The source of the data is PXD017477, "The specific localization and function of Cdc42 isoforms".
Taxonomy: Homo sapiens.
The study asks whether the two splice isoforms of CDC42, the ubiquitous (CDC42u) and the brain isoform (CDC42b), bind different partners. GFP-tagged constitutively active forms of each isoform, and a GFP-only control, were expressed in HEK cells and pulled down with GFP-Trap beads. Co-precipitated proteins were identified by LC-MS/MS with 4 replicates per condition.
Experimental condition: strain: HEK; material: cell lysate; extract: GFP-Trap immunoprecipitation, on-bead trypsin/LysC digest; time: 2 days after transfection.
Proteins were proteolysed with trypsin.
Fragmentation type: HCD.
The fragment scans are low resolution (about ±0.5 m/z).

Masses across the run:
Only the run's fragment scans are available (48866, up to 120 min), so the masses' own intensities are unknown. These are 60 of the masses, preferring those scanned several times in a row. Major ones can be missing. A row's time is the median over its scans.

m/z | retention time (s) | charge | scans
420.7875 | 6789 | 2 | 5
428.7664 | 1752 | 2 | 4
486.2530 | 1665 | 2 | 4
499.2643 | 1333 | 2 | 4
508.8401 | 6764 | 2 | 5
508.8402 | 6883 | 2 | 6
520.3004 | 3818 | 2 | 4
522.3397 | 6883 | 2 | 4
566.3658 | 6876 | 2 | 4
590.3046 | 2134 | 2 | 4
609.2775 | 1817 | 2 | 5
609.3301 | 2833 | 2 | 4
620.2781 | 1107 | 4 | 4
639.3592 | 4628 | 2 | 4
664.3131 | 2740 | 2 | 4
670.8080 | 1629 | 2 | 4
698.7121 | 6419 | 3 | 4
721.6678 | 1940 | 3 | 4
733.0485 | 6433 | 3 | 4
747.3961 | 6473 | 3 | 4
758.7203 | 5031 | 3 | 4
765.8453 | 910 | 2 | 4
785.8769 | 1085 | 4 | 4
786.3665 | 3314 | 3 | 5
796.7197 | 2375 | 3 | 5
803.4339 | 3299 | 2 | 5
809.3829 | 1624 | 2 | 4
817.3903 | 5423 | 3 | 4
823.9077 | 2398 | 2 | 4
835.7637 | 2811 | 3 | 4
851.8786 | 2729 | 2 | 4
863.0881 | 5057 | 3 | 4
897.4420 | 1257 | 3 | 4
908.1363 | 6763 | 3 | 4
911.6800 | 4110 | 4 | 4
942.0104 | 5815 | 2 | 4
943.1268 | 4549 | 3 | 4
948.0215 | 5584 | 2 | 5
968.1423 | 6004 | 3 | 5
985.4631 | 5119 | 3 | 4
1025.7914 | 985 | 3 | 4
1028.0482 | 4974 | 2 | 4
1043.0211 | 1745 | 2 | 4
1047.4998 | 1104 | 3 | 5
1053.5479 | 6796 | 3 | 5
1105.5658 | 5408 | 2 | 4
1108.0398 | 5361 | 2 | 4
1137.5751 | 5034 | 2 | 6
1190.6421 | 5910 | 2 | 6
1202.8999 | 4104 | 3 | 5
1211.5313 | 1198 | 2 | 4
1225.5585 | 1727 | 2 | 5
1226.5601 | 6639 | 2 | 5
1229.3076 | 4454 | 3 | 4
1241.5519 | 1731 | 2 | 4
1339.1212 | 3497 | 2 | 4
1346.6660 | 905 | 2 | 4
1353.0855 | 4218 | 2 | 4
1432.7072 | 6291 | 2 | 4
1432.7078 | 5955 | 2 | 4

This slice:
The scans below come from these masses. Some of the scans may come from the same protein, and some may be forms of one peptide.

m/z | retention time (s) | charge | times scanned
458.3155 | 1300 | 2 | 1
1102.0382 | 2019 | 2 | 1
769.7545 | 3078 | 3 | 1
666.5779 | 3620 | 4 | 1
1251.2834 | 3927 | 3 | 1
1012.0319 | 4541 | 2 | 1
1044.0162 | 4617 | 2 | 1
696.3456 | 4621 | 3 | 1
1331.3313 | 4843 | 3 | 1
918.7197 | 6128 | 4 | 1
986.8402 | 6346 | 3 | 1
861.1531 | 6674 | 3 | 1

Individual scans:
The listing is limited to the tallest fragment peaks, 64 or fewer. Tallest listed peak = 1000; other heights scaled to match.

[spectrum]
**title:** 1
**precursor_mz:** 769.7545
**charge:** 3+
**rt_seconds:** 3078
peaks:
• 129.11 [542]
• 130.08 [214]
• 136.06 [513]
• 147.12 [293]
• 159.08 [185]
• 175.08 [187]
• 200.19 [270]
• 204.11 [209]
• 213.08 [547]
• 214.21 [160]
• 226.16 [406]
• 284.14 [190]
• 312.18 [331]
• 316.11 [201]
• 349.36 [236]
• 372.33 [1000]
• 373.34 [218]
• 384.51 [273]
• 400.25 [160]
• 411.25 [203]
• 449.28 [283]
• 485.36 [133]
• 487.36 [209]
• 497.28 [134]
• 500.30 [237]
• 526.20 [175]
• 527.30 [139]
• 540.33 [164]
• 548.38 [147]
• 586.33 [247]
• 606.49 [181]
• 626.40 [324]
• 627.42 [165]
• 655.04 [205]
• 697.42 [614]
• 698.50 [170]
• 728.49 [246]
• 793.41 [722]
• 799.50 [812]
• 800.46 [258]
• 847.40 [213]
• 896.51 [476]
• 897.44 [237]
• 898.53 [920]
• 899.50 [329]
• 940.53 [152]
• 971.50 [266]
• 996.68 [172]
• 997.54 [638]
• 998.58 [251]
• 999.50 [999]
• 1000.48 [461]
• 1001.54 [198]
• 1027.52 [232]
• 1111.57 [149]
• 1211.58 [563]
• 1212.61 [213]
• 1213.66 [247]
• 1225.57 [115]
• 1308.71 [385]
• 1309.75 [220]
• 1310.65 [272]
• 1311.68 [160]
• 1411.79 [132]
Shortlist:
1. RVQIEAAQCPDVVVAQIDPKK | 90%
Source protein: Gem-associated protein 2 (GEMIN2, O14893)
Ions assigned:
| m/z | ion |
|---|---|
| 129.11 | a1 or y1-H2O |
| 147.12 | y1 |
| 349.36 | b6^2 |
| 372.33 | y3 |
| 373.34 | y3 13C |
| 400.25 | y7^2 |
| 487.36 | y4 |
| 497.28 | b4 |
| 500.30 | b9^2 |
| 606.49 | y11^2 or b11^2 |
| 626.40 | b5 |
| 627.42 | b5 13C |
| 655.04 | y12^2 |
| 697.42 | b6 |
| 698.50 | b6 13C |
| 728.49 | y6 |
| 799.50 | y7 |
| 800.46 | y7 13C |
| 896.51 | b8 |
| 897.44 | b8 13C |
| 898.53 | y8 |
| 899.50 | y8 13C |
| 971.50 | a9 |
| 997.54 | y9 |
| 998.58 | y9 13C |
| 999.50 | b9 |
| 1000.48 | b9 13C |
| 1211.58 | b11 |
| 1212.61 | b11 13C |
| 1308.71 | y12 |
| 1309.75 | y12 13C |
| 1310.65 | b12 |
| 1311.68 | b12 13C |
| 1411.79 | y13 |

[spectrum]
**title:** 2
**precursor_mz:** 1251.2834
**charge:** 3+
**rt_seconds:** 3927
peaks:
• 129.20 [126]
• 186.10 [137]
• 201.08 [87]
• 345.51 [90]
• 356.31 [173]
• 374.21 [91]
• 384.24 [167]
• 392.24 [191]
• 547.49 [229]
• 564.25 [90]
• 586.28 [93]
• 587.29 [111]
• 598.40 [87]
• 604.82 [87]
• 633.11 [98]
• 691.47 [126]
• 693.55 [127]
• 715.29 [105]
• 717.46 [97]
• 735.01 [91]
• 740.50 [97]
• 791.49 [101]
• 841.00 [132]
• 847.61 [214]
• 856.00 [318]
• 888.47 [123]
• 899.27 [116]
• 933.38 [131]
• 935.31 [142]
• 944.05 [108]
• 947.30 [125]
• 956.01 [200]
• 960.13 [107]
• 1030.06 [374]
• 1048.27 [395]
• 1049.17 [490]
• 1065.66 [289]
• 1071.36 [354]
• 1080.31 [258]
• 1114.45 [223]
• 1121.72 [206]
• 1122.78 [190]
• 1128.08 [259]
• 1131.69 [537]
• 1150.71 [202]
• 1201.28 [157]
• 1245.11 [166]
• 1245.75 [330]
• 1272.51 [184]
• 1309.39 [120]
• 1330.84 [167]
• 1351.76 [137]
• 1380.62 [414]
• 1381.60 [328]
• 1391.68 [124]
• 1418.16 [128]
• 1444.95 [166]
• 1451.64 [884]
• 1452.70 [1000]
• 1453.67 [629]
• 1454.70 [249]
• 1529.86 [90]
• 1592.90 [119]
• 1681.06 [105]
Shortlist:
1. LAQAWFN(deam)THRELLESNFTLVGDDGTNKEATSTGK | 90%
Source protein: PAT complex subunit CCDC47 (CCDC47, Q96A33)
Ions assigned:
| m/z | ion |
|---|---|
| 186.10 | y2-H2O |
| 356.31 | a4 |
| 374.21 | y4-H2O |
| 384.24 | b4 |
| 392.24 | y4 |
| 547.49 | y11^2 |
| 564.25 | y6 |
| 604.82 | y12^2 or b10-H2O^2 |
| 693.55 | y7 |
| 717.46 | b6 |
| 735.01 | b12^2 |
| 740.50 | y15^2 |
| 791.49 | b13^2 or b20^3 |
| 847.61 | y17^2 |
| 856.00 | b14^2 |
| 933.38 | b8 |
| 935.31 | y9 |
| 1030.06 | b17^2 |
| 1128.08 | b19-H2O^2 |
| 1272.51 | b22^2 |
| 1380.62 | y14 |
| 1381.60 | y14 13C |
| 1451.64 | b12-NH3 or y27-H2O^2 |
| 1592.90 | y16 |
| 1681.06 | b30^2 |

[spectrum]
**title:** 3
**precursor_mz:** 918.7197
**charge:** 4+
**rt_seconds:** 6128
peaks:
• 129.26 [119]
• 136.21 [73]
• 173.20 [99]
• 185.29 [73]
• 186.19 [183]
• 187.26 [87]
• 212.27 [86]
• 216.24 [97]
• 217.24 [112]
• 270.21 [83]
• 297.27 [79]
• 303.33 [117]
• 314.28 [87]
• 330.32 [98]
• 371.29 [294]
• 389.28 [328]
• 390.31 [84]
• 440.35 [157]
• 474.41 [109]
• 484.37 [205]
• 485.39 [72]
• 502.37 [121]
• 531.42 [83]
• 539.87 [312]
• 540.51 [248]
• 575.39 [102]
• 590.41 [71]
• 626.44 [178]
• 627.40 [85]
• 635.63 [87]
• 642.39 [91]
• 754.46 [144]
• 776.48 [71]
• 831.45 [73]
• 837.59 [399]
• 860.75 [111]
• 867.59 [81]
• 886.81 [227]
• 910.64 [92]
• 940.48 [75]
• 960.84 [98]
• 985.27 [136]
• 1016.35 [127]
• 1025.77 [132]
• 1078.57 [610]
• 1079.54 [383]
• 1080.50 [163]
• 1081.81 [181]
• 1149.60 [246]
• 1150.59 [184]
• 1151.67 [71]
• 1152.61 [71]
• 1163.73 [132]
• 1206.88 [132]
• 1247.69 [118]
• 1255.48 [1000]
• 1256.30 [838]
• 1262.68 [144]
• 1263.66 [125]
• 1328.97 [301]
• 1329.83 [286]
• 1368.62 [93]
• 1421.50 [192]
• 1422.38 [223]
Shortlist:
1. ATDTINSQGQFPSYLETVTKDILAPNLQWHAGR | 99%
Source protein: Dynein axonemal assembly factor 5 (DNAAF5, Q86Y56)
Ions assigned:
| m/z | ion |
|---|---|
| 136.21 | Y immonium |
| 173.20 | b2 |
| 270.21 | b3-H2O |
| 303.33 | y3 |
| 371.29 | b4-H2O |
| 389.28 | b4 |
| 390.31 | b4 13C |
| 440.35 | y4 |
| 484.37 | b5-H2O |
| 485.39 | b5-H2O 13C |
| 502.37 | b5 |
| 539.87 | y9^2 |
| 575.39 | y10^2 |
| 626.44 | y5 |
| 627.40 | y5 13C |
| 754.46 | y6 |
| 831.45 | b8 |
| 837.59 | y22^3 |
| 860.75 | y15^2 |
| 867.59 | y7 |
| 960.84 | y17^2 |
| 1078.57 | y9 |
| 1079.54 | y9 13C |
| 1081.81 | y19^2 |
| 1206.88 | y21^2 |
| 1255.48 | y22^2 |
| 1328.97 | y23^2 |
| 1421.50 | y25^2 |

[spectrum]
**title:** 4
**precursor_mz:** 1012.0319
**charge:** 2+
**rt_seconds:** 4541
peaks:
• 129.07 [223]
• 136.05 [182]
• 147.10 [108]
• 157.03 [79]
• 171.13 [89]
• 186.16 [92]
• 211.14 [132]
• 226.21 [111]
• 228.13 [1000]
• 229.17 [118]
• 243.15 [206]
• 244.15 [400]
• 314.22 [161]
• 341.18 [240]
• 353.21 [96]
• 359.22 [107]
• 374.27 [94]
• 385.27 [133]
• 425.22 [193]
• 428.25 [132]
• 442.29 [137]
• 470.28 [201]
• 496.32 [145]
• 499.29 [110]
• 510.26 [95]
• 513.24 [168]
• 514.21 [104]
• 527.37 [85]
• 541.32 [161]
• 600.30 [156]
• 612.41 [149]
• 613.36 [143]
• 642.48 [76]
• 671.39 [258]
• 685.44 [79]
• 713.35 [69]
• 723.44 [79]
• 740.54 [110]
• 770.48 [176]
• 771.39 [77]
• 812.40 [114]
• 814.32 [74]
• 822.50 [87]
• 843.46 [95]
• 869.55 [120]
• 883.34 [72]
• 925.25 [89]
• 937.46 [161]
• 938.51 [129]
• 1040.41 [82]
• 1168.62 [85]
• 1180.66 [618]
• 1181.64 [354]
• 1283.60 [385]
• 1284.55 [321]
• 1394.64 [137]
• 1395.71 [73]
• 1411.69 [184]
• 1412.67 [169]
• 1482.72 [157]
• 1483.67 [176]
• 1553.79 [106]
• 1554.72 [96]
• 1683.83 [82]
Shortlist:
1. VQIEAAQCPDVVVAQIDPK | 90%
Source protein: Gem-associated protein 2 (GEMIN2, O14893)
Ions assigned:
| m/z | ion |
|---|---|
| 129.07 | y1-H2O |
| 147.10 | y1 |
| 211.14 | b2-NH3 |
| 226.21 | y2-H2O |
| 228.13 | b2 |
| 244.15 | y2 |
| 341.18 | b3 |
| 359.22 | y3 |
| 442.29 | a4 |
| 470.28 | b4 |
| 513.24 | a5 |
| 541.32 | b5 |
| 600.30 | y5 |
| 612.41 | b6 |
| 642.48 | y12^2 |
| 671.39 | y6 |
| 723.44 | b7-NH3 |
| 740.54 | b7 |
| 770.48 | y7 |
| 771.39 | y7 13C |
| 843.46 | b8 |
| 869.55 | y8 |
| 1180.66 | y11 |
| 1181.64 | y11 13C |
| 1283.60 | y12 |
| 1284.55 | y12 13C |
| 1394.64 | y13-NH3 |
| 1411.69 | y13 |
| 1412.67 | y13 13C |
| 1482.72 | y14 |
| 1483.67 | y14 13C |
| 1553.79 | y15 |
| 1554.72 | y15 13C |

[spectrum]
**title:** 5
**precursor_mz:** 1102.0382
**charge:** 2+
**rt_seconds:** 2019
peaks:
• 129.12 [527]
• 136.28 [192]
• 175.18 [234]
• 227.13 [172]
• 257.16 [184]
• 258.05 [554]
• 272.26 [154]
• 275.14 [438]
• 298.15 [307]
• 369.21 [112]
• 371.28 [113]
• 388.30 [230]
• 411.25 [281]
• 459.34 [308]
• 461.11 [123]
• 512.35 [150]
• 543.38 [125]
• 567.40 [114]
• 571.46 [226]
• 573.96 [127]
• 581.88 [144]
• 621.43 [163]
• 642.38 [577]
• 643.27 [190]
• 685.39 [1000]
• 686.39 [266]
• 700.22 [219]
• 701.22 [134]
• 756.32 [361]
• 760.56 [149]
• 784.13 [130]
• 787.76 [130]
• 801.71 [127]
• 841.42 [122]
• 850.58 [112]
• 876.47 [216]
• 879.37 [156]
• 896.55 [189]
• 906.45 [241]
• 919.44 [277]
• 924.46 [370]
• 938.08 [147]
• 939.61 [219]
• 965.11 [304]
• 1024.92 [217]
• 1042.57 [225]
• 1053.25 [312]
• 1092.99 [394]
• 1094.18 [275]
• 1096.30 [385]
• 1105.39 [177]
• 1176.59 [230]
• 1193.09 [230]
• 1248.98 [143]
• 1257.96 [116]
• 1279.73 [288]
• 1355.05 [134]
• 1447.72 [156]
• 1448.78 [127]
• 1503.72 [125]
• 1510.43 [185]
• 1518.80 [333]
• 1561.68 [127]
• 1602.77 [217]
Shortlist:
1. AEKELESHSSWYAPEALQK | 99%
Source protein: Stromal interaction molecule 1 (STIM1, Q13586)
Ions assigned:
| m/z | ion |
|---|---|
| 129.12 | y1-H2O |
| 136.28 | Y immonium |
| 257.16 | y2-H2O |
| 275.14 | y2 |
| 371.28 | y3-NH3 |
| 388.30 | y3 |
| 459.34 | y4 |
| 543.38 | a5 |
| 571.46 | b5 |
| 685.39 | y6 |
| 686.39 | y6 13C |
| 756.32 | y7 |
| 896.55 | a8 |
| 906.45 | b8-H2O |
| 919.44 | y8 |
| 924.46 | b8 |
| 938.08 | y16^2 |
| 965.11 | b17^2 |
| 1092.99 | precursor-H2O^2 |
| 1105.39 | y9 |
| 1279.73 | y11 |
| 1447.72 | b12 |
| 1448.78 | b12 13C |
| 1503.72 | y13 |
| 1518.80 | b13 |

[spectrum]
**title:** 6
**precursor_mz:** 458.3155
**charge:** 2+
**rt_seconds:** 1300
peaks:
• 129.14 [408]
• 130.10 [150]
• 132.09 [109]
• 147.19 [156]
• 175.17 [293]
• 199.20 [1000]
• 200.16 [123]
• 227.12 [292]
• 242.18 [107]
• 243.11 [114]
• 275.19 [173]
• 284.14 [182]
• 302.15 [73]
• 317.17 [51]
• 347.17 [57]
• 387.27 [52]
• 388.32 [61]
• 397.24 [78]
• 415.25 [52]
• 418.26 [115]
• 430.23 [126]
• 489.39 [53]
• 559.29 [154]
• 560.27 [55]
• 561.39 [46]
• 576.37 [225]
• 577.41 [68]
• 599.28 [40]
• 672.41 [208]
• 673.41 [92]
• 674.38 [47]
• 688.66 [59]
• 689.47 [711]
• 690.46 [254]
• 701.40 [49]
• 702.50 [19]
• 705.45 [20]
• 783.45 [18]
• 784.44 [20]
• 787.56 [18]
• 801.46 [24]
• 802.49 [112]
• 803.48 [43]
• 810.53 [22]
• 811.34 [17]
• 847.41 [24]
Shortlist:
1. LILSTLKK | 80%
2. LIISTLKK | 15%
Source protein: Dynein axonemal assembly factor 5 (DNAAF5, Q86Y56) (or a close relative)
Ions assigned (best match):
| m/z | ion |
|---|---|
| 129.14 | y1-H2O |
| 147.19 | y1 |
| 199.20 | a2 |
| 227.12 | b2 |
| 275.19 | y2 |
| 388.32 | y3 |
| 489.39 | y4 |
| 559.29 | y5-NH3 |
| 560.27 | y5-NH3 13C |
| 576.37 | y5 |
| 577.41 | y5 13C |
| 672.41 | y6-NH3 |
| 673.41 | y6-NH3 13C |
| 689.47 | y6 |
| 690.46 | y6 13C |
| 784.44 | y7-H2O |
| 802.49 | y7 |
| 803.48 | y7 13C |

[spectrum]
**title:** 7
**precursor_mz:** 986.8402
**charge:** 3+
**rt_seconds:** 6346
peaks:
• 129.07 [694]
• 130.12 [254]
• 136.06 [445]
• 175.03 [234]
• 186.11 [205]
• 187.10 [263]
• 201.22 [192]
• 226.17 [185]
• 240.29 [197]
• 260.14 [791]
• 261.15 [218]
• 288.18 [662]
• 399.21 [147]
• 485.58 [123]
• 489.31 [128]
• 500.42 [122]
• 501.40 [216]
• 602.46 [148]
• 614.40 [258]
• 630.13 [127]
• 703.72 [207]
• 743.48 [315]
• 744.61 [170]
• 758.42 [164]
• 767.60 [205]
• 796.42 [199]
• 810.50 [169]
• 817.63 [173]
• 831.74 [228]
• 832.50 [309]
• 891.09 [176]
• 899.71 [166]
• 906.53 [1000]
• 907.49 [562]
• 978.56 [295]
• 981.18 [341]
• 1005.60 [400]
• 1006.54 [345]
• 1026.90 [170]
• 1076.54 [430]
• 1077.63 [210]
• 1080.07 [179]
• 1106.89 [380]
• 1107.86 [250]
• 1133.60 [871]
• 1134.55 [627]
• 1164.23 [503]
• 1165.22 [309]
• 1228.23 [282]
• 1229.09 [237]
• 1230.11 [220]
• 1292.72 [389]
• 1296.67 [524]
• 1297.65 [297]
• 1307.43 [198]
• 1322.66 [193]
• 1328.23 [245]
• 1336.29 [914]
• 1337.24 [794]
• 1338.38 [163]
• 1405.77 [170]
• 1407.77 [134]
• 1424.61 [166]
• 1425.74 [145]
Shortlist:
1. TWSEKDLRELFEQYGAVYEINVLR | 99%
Source protein: CUGBP Elav-like family member 1 (CELF1, Q92879)
Ions assigned:
| m/z | ion |
|---|---|
| 136.06 | Y immonium |
| 175.03 | y1 |
| 260.14 | a2 |
| 288.18 | y2 or b2 |
| 501.40 | y4 |
| 614.40 | y5 |
| 630.13 | b10^2 |
| 743.48 | y6 |
| 744.61 | y6 13C |
| 831.74 | b13^2 |
| 891.09 | y22^3 or b22^3 |
| 906.53 | y7 |
| 981.18 | precursor-H2O^3 |
| 1005.60 | y8 |
| 1026.90 | b17^2 |
| 1076.54 | y9 |
| 1077.63 | y9 13C |
| 1106.89 | y18^2 |
| 1133.60 | y10 |
| 1134.55 | y10 13C |
| 1164.23 | y19^2 |
| 1228.23 | y20^2 |
| 1292.72 | y21^2 |
| 1296.67 | y11 |
| 1297.65 | y11 13C |
| 1336.29 | y22^2 or b22^2 |
| 1405.77 | b11 |
| 1407.77 | y12-NH3 |
| 1424.61 | y12 |
| 1425.74 | y12 13C |

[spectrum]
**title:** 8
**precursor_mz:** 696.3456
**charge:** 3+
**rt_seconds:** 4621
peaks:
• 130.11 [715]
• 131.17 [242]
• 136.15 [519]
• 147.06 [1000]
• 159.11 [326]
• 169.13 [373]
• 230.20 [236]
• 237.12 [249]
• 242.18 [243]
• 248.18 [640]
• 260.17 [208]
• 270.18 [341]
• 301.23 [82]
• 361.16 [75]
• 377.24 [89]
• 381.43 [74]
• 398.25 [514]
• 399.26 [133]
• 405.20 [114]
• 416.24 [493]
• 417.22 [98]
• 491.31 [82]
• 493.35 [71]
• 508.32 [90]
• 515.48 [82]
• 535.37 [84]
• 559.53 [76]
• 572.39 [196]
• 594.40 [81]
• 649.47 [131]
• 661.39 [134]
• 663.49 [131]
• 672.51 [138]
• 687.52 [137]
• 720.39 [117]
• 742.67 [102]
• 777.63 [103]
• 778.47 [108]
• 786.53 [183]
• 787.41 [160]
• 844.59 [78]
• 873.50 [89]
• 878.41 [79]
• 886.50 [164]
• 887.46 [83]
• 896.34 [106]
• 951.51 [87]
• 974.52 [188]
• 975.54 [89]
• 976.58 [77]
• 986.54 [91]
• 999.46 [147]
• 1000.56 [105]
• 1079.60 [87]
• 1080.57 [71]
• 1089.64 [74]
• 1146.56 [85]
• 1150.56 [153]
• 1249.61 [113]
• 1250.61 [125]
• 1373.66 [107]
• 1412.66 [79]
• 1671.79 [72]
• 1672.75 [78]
Shortlist:
1. SATYCEQLLQHVQAVPATQ | 90%
Source protein: Dynein axonemal assembly factor 5 (DNAAF5, Q86Y56)
Ions assigned:
| m/z | ion |
|---|---|
| 130.11 | y1-NH3 |
| 136.15 | Y immonium |
| 147.06 | y1 |
| 159.11 | b2 |
| 230.20 | y2-H2O |
| 242.18 | b3-H2O |
| 248.18 | y2 |
| 260.17 | b3 |
| 301.23 | y3-H2O |
| 398.25 | y4-H2O |
| 405.20 | b4-H2O |
| 416.24 | y4 |
| 417.22 | y4 13C |
| 687.52 | b12^2 |
| 878.41 | b8-H2O |
| 896.34 | b8 |
| 1373.66 | b12 |
| 1671.79 | b15 |
| 1672.75 | b15 13C |

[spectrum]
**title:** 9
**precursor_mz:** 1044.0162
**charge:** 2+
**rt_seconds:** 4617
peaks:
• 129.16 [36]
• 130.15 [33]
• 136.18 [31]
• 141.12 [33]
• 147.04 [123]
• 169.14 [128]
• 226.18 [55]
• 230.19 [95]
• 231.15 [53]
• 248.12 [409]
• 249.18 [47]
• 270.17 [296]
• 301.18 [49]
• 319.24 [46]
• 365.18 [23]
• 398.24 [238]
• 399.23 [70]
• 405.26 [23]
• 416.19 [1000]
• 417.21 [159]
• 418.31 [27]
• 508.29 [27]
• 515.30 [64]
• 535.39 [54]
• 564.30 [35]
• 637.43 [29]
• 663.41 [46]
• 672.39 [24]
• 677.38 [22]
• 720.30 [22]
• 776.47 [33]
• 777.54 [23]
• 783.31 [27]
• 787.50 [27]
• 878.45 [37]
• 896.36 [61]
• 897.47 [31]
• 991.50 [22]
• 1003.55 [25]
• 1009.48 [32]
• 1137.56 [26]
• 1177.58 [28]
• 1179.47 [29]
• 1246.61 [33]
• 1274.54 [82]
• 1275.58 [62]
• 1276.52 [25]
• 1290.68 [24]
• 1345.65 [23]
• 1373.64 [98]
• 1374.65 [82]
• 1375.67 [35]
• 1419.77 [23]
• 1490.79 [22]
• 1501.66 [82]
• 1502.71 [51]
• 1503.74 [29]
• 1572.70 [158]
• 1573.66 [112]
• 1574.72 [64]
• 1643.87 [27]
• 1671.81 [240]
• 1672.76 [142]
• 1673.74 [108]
The same neutral mass as scan 8, at another charge and at about the same time. Recurring here: scan 8's b8, b12, b15, y1, y2 and y4.
Shortlist:
1. SATYCEQLLQHVQAVPATQ | 90%
Source protein: Dynein axonemal assembly factor 5 (DNAAF5, Q86Y56)
Ions assigned:
| m/z | ion |
|---|---|
| 136.18 | Y immonium |
| 141.12 | b2-H2O |
| 147.04 | y1 |
| 230.19 | y2-H2O |
| 248.12 | y2 |
| 301.18 | y3-H2O |
| 319.24 | y3 |
| 398.24 | y4-H2O |
| 405.26 | b4-H2O |
| 416.19 | y4 |
| 417.21 | y4 13C |
| 508.29 | b5-H2O |
| 515.30 | y5 |
| 783.31 | b7 |
| 878.45 | b8-H2O |
| 896.36 | b8 |
| 897.47 | b8 13C |
| 1009.48 | b9 |
| 1137.56 | b10 |
| 1246.61 | a11 |
| 1274.54 | b11 |
| 1275.58 | b11 13C |
| 1345.65 | a12 |
| 1373.64 | b12 |
| 1374.65 | b12 13C |
| 1501.66 | b13 |
| 1502.71 | b13 13C |
| 1572.70 | b14 |
| 1573.66 | b14 13C |
| 1643.87 | a15 |
| 1671.81 | b15 |
| 1672.76 | b15 13C |

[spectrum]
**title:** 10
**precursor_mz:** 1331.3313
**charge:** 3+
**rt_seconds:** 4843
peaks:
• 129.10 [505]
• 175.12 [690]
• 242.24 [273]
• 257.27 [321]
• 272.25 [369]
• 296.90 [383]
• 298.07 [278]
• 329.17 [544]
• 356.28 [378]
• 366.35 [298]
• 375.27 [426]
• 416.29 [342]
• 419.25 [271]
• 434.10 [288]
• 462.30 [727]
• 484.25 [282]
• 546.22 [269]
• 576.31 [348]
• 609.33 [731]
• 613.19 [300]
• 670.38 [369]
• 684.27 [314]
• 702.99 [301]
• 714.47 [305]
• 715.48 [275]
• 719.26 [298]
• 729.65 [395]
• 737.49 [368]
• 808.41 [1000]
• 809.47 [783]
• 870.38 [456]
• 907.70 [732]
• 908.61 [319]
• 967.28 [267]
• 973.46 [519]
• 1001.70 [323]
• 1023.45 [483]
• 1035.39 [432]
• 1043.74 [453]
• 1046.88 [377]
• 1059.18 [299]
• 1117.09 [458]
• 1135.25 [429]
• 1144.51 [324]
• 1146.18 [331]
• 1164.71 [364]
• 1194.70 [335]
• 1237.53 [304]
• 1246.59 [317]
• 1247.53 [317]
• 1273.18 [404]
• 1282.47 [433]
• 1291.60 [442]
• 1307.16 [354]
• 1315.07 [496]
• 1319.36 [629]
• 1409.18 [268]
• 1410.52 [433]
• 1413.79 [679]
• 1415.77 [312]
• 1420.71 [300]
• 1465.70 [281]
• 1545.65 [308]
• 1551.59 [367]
Shortlist:
1. KQSVNISLSGCQPAPEGYSPTLQWQQQQVAQFSTVR selected as M+1 | 55%
2. KQSVNISLSGCQPAPEGYSPTLQWQ[+0.9840]QQQVAQFSTVR | 15%
3. KQSVNISLSGCQPAPEGYSPTLQWQQQ[+0.9840]QVAQFSTVR | 10%
Source protein: Gem-associated protein 2 (GEMIN2, O14893)
Ions assigned (best match):
| m/z | ion |
|---|---|
| 129.10 | b2^2 |
| 175.12 | y1 |
| 257.27 | b2 |
| 375.27 | y3 |
| 462.30 | y4 |
| 609.33 | y5 |
| 670.38 | b6 |
| 719.26 | y6-H2O |
| 737.49 | y6 |
| 808.41 | y7 |
| 870.38 | b8 |
| 907.70 | y8 |
| 908.61 | y8 13C |
| 1035.39 | y9 |
| 1291.60 | y11 |
| 1413.79 | b14 |

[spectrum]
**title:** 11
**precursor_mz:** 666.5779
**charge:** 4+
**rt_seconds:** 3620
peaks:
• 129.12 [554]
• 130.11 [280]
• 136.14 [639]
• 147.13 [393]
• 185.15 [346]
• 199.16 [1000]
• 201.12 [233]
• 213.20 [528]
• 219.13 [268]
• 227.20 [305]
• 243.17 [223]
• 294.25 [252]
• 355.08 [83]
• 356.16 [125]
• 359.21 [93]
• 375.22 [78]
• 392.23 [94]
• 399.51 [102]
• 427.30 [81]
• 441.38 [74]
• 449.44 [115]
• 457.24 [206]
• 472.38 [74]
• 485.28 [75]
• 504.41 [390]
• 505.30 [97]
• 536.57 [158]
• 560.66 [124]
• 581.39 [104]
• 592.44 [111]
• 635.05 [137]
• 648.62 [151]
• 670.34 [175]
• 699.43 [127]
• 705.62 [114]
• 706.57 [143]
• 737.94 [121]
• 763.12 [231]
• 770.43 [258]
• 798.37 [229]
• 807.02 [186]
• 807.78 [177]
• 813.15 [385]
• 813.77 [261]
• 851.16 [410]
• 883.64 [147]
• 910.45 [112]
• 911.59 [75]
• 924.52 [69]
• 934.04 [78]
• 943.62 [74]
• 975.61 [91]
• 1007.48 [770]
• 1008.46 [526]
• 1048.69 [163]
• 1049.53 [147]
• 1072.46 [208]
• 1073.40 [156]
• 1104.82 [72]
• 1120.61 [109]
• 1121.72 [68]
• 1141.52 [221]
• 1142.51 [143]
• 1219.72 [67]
Shortlist: unassigned

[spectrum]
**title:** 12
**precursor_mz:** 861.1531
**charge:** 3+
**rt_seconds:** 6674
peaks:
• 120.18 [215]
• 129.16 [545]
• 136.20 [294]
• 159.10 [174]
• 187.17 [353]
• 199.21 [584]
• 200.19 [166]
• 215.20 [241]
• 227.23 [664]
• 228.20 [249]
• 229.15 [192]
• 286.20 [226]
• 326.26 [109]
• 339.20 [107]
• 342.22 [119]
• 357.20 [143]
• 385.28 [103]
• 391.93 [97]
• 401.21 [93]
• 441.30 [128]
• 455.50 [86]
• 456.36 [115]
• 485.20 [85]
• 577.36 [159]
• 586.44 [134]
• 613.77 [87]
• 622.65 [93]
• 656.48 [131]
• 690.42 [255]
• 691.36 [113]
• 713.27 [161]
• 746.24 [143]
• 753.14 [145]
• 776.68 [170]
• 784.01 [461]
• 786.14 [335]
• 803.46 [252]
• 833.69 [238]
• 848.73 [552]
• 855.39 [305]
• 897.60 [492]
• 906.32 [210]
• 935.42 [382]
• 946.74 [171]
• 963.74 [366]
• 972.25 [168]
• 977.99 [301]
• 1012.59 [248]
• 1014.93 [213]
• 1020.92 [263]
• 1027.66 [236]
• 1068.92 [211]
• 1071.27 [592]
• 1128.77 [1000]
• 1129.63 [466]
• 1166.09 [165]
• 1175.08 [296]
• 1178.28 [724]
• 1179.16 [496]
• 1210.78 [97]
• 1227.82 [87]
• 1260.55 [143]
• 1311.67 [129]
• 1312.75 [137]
Shortlist:
1. LLVDSKDDERVPALNLLICLVSR | 90%
Source protein: Gem-associated protein 2 (GEMIN2, O14893)
Ions assigned:
| m/z | ion |
|---|---|
| 199.21 | a2 |
| 227.23 | b2 |
| 326.26 | b3 |
| 441.30 | b4 |
| 456.36 | y4-H2O |
| 577.36 | y5 |
| 586.44 | b10^2 |
| 656.48 | b6 or y12^2 |
| 690.42 | y6 |
| 691.36 | y6 13C |
| 776.68 | b14^2 |
| 784.01 | y14^2 |
| 786.14 | y21^3 |
| 803.46 | y7 |
| 833.69 | b15^2 |
| 848.73 | y15^2 |
| 855.39 | precursor-H2O^3 |
| 906.32 | y16^2 |
| 946.74 | b17^2 |
| 963.74 | y17^2 |
| 1012.59 | y9-H2O |
| 1027.66 | y18^2 |
| 1071.27 | y19^2 |
| 1128.77 | y20^2 |
| 1178.28 | y21^2 |
| 1311.67 | y12 |

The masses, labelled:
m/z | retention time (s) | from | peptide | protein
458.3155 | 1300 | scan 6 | LILSTLKK (I or L uncertain) | DNAAF5 (or a close relative)
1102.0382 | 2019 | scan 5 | AEKELESHSSWYAPEALQK | STIM1
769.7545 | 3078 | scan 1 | RVQIEAAQCPDVVVAQIDPKK | GEMIN2
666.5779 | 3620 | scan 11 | unassigned | -
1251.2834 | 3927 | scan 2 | LAQAWFN(deam)THRELLESNFTLVGDDGTNKEATSTGK | CCDC47
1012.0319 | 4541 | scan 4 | VQIEAAQCPDVVVAQIDPK | GEMIN2
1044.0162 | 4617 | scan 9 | SATYCEQLLQHVQAVPATQ | DNAAF5
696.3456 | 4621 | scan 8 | SATYCEQLLQHVQAVPATQ | DNAAF5
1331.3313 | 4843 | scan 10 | KQSVNISLSGCQPAPEGYSPTLQWQQQQVAQFSTVR selected as M+1 (uncertain) | GEMIN2
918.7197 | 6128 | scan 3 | ATDTINSQGQFPSYLETVTKDILAPNLQWHAGR | DNAAF5
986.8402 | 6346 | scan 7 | TWSEKDLRELFEQYGAVYEINVLR | CELF1
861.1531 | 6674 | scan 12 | LLVDSKDDERVPALNLLICLVSR | GEMIN2

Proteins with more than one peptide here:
- Scans 1, 4, 10 and 12: 4 peptides of Gem-associated protein 2 (GEMIN2, O14893). These scans cover residues 55-75, 79-114 and 246-268 of its 280 residues.
- Scans 3, 6, 8 and 9: 3 peptides of Dynein axonemal assembly factor 5 (DNAAF5, Q86Y56). These scans cover residues 439-446, 636-668 and 837-855 of its 855 residues. 1 of the peptides could also come from a close relative.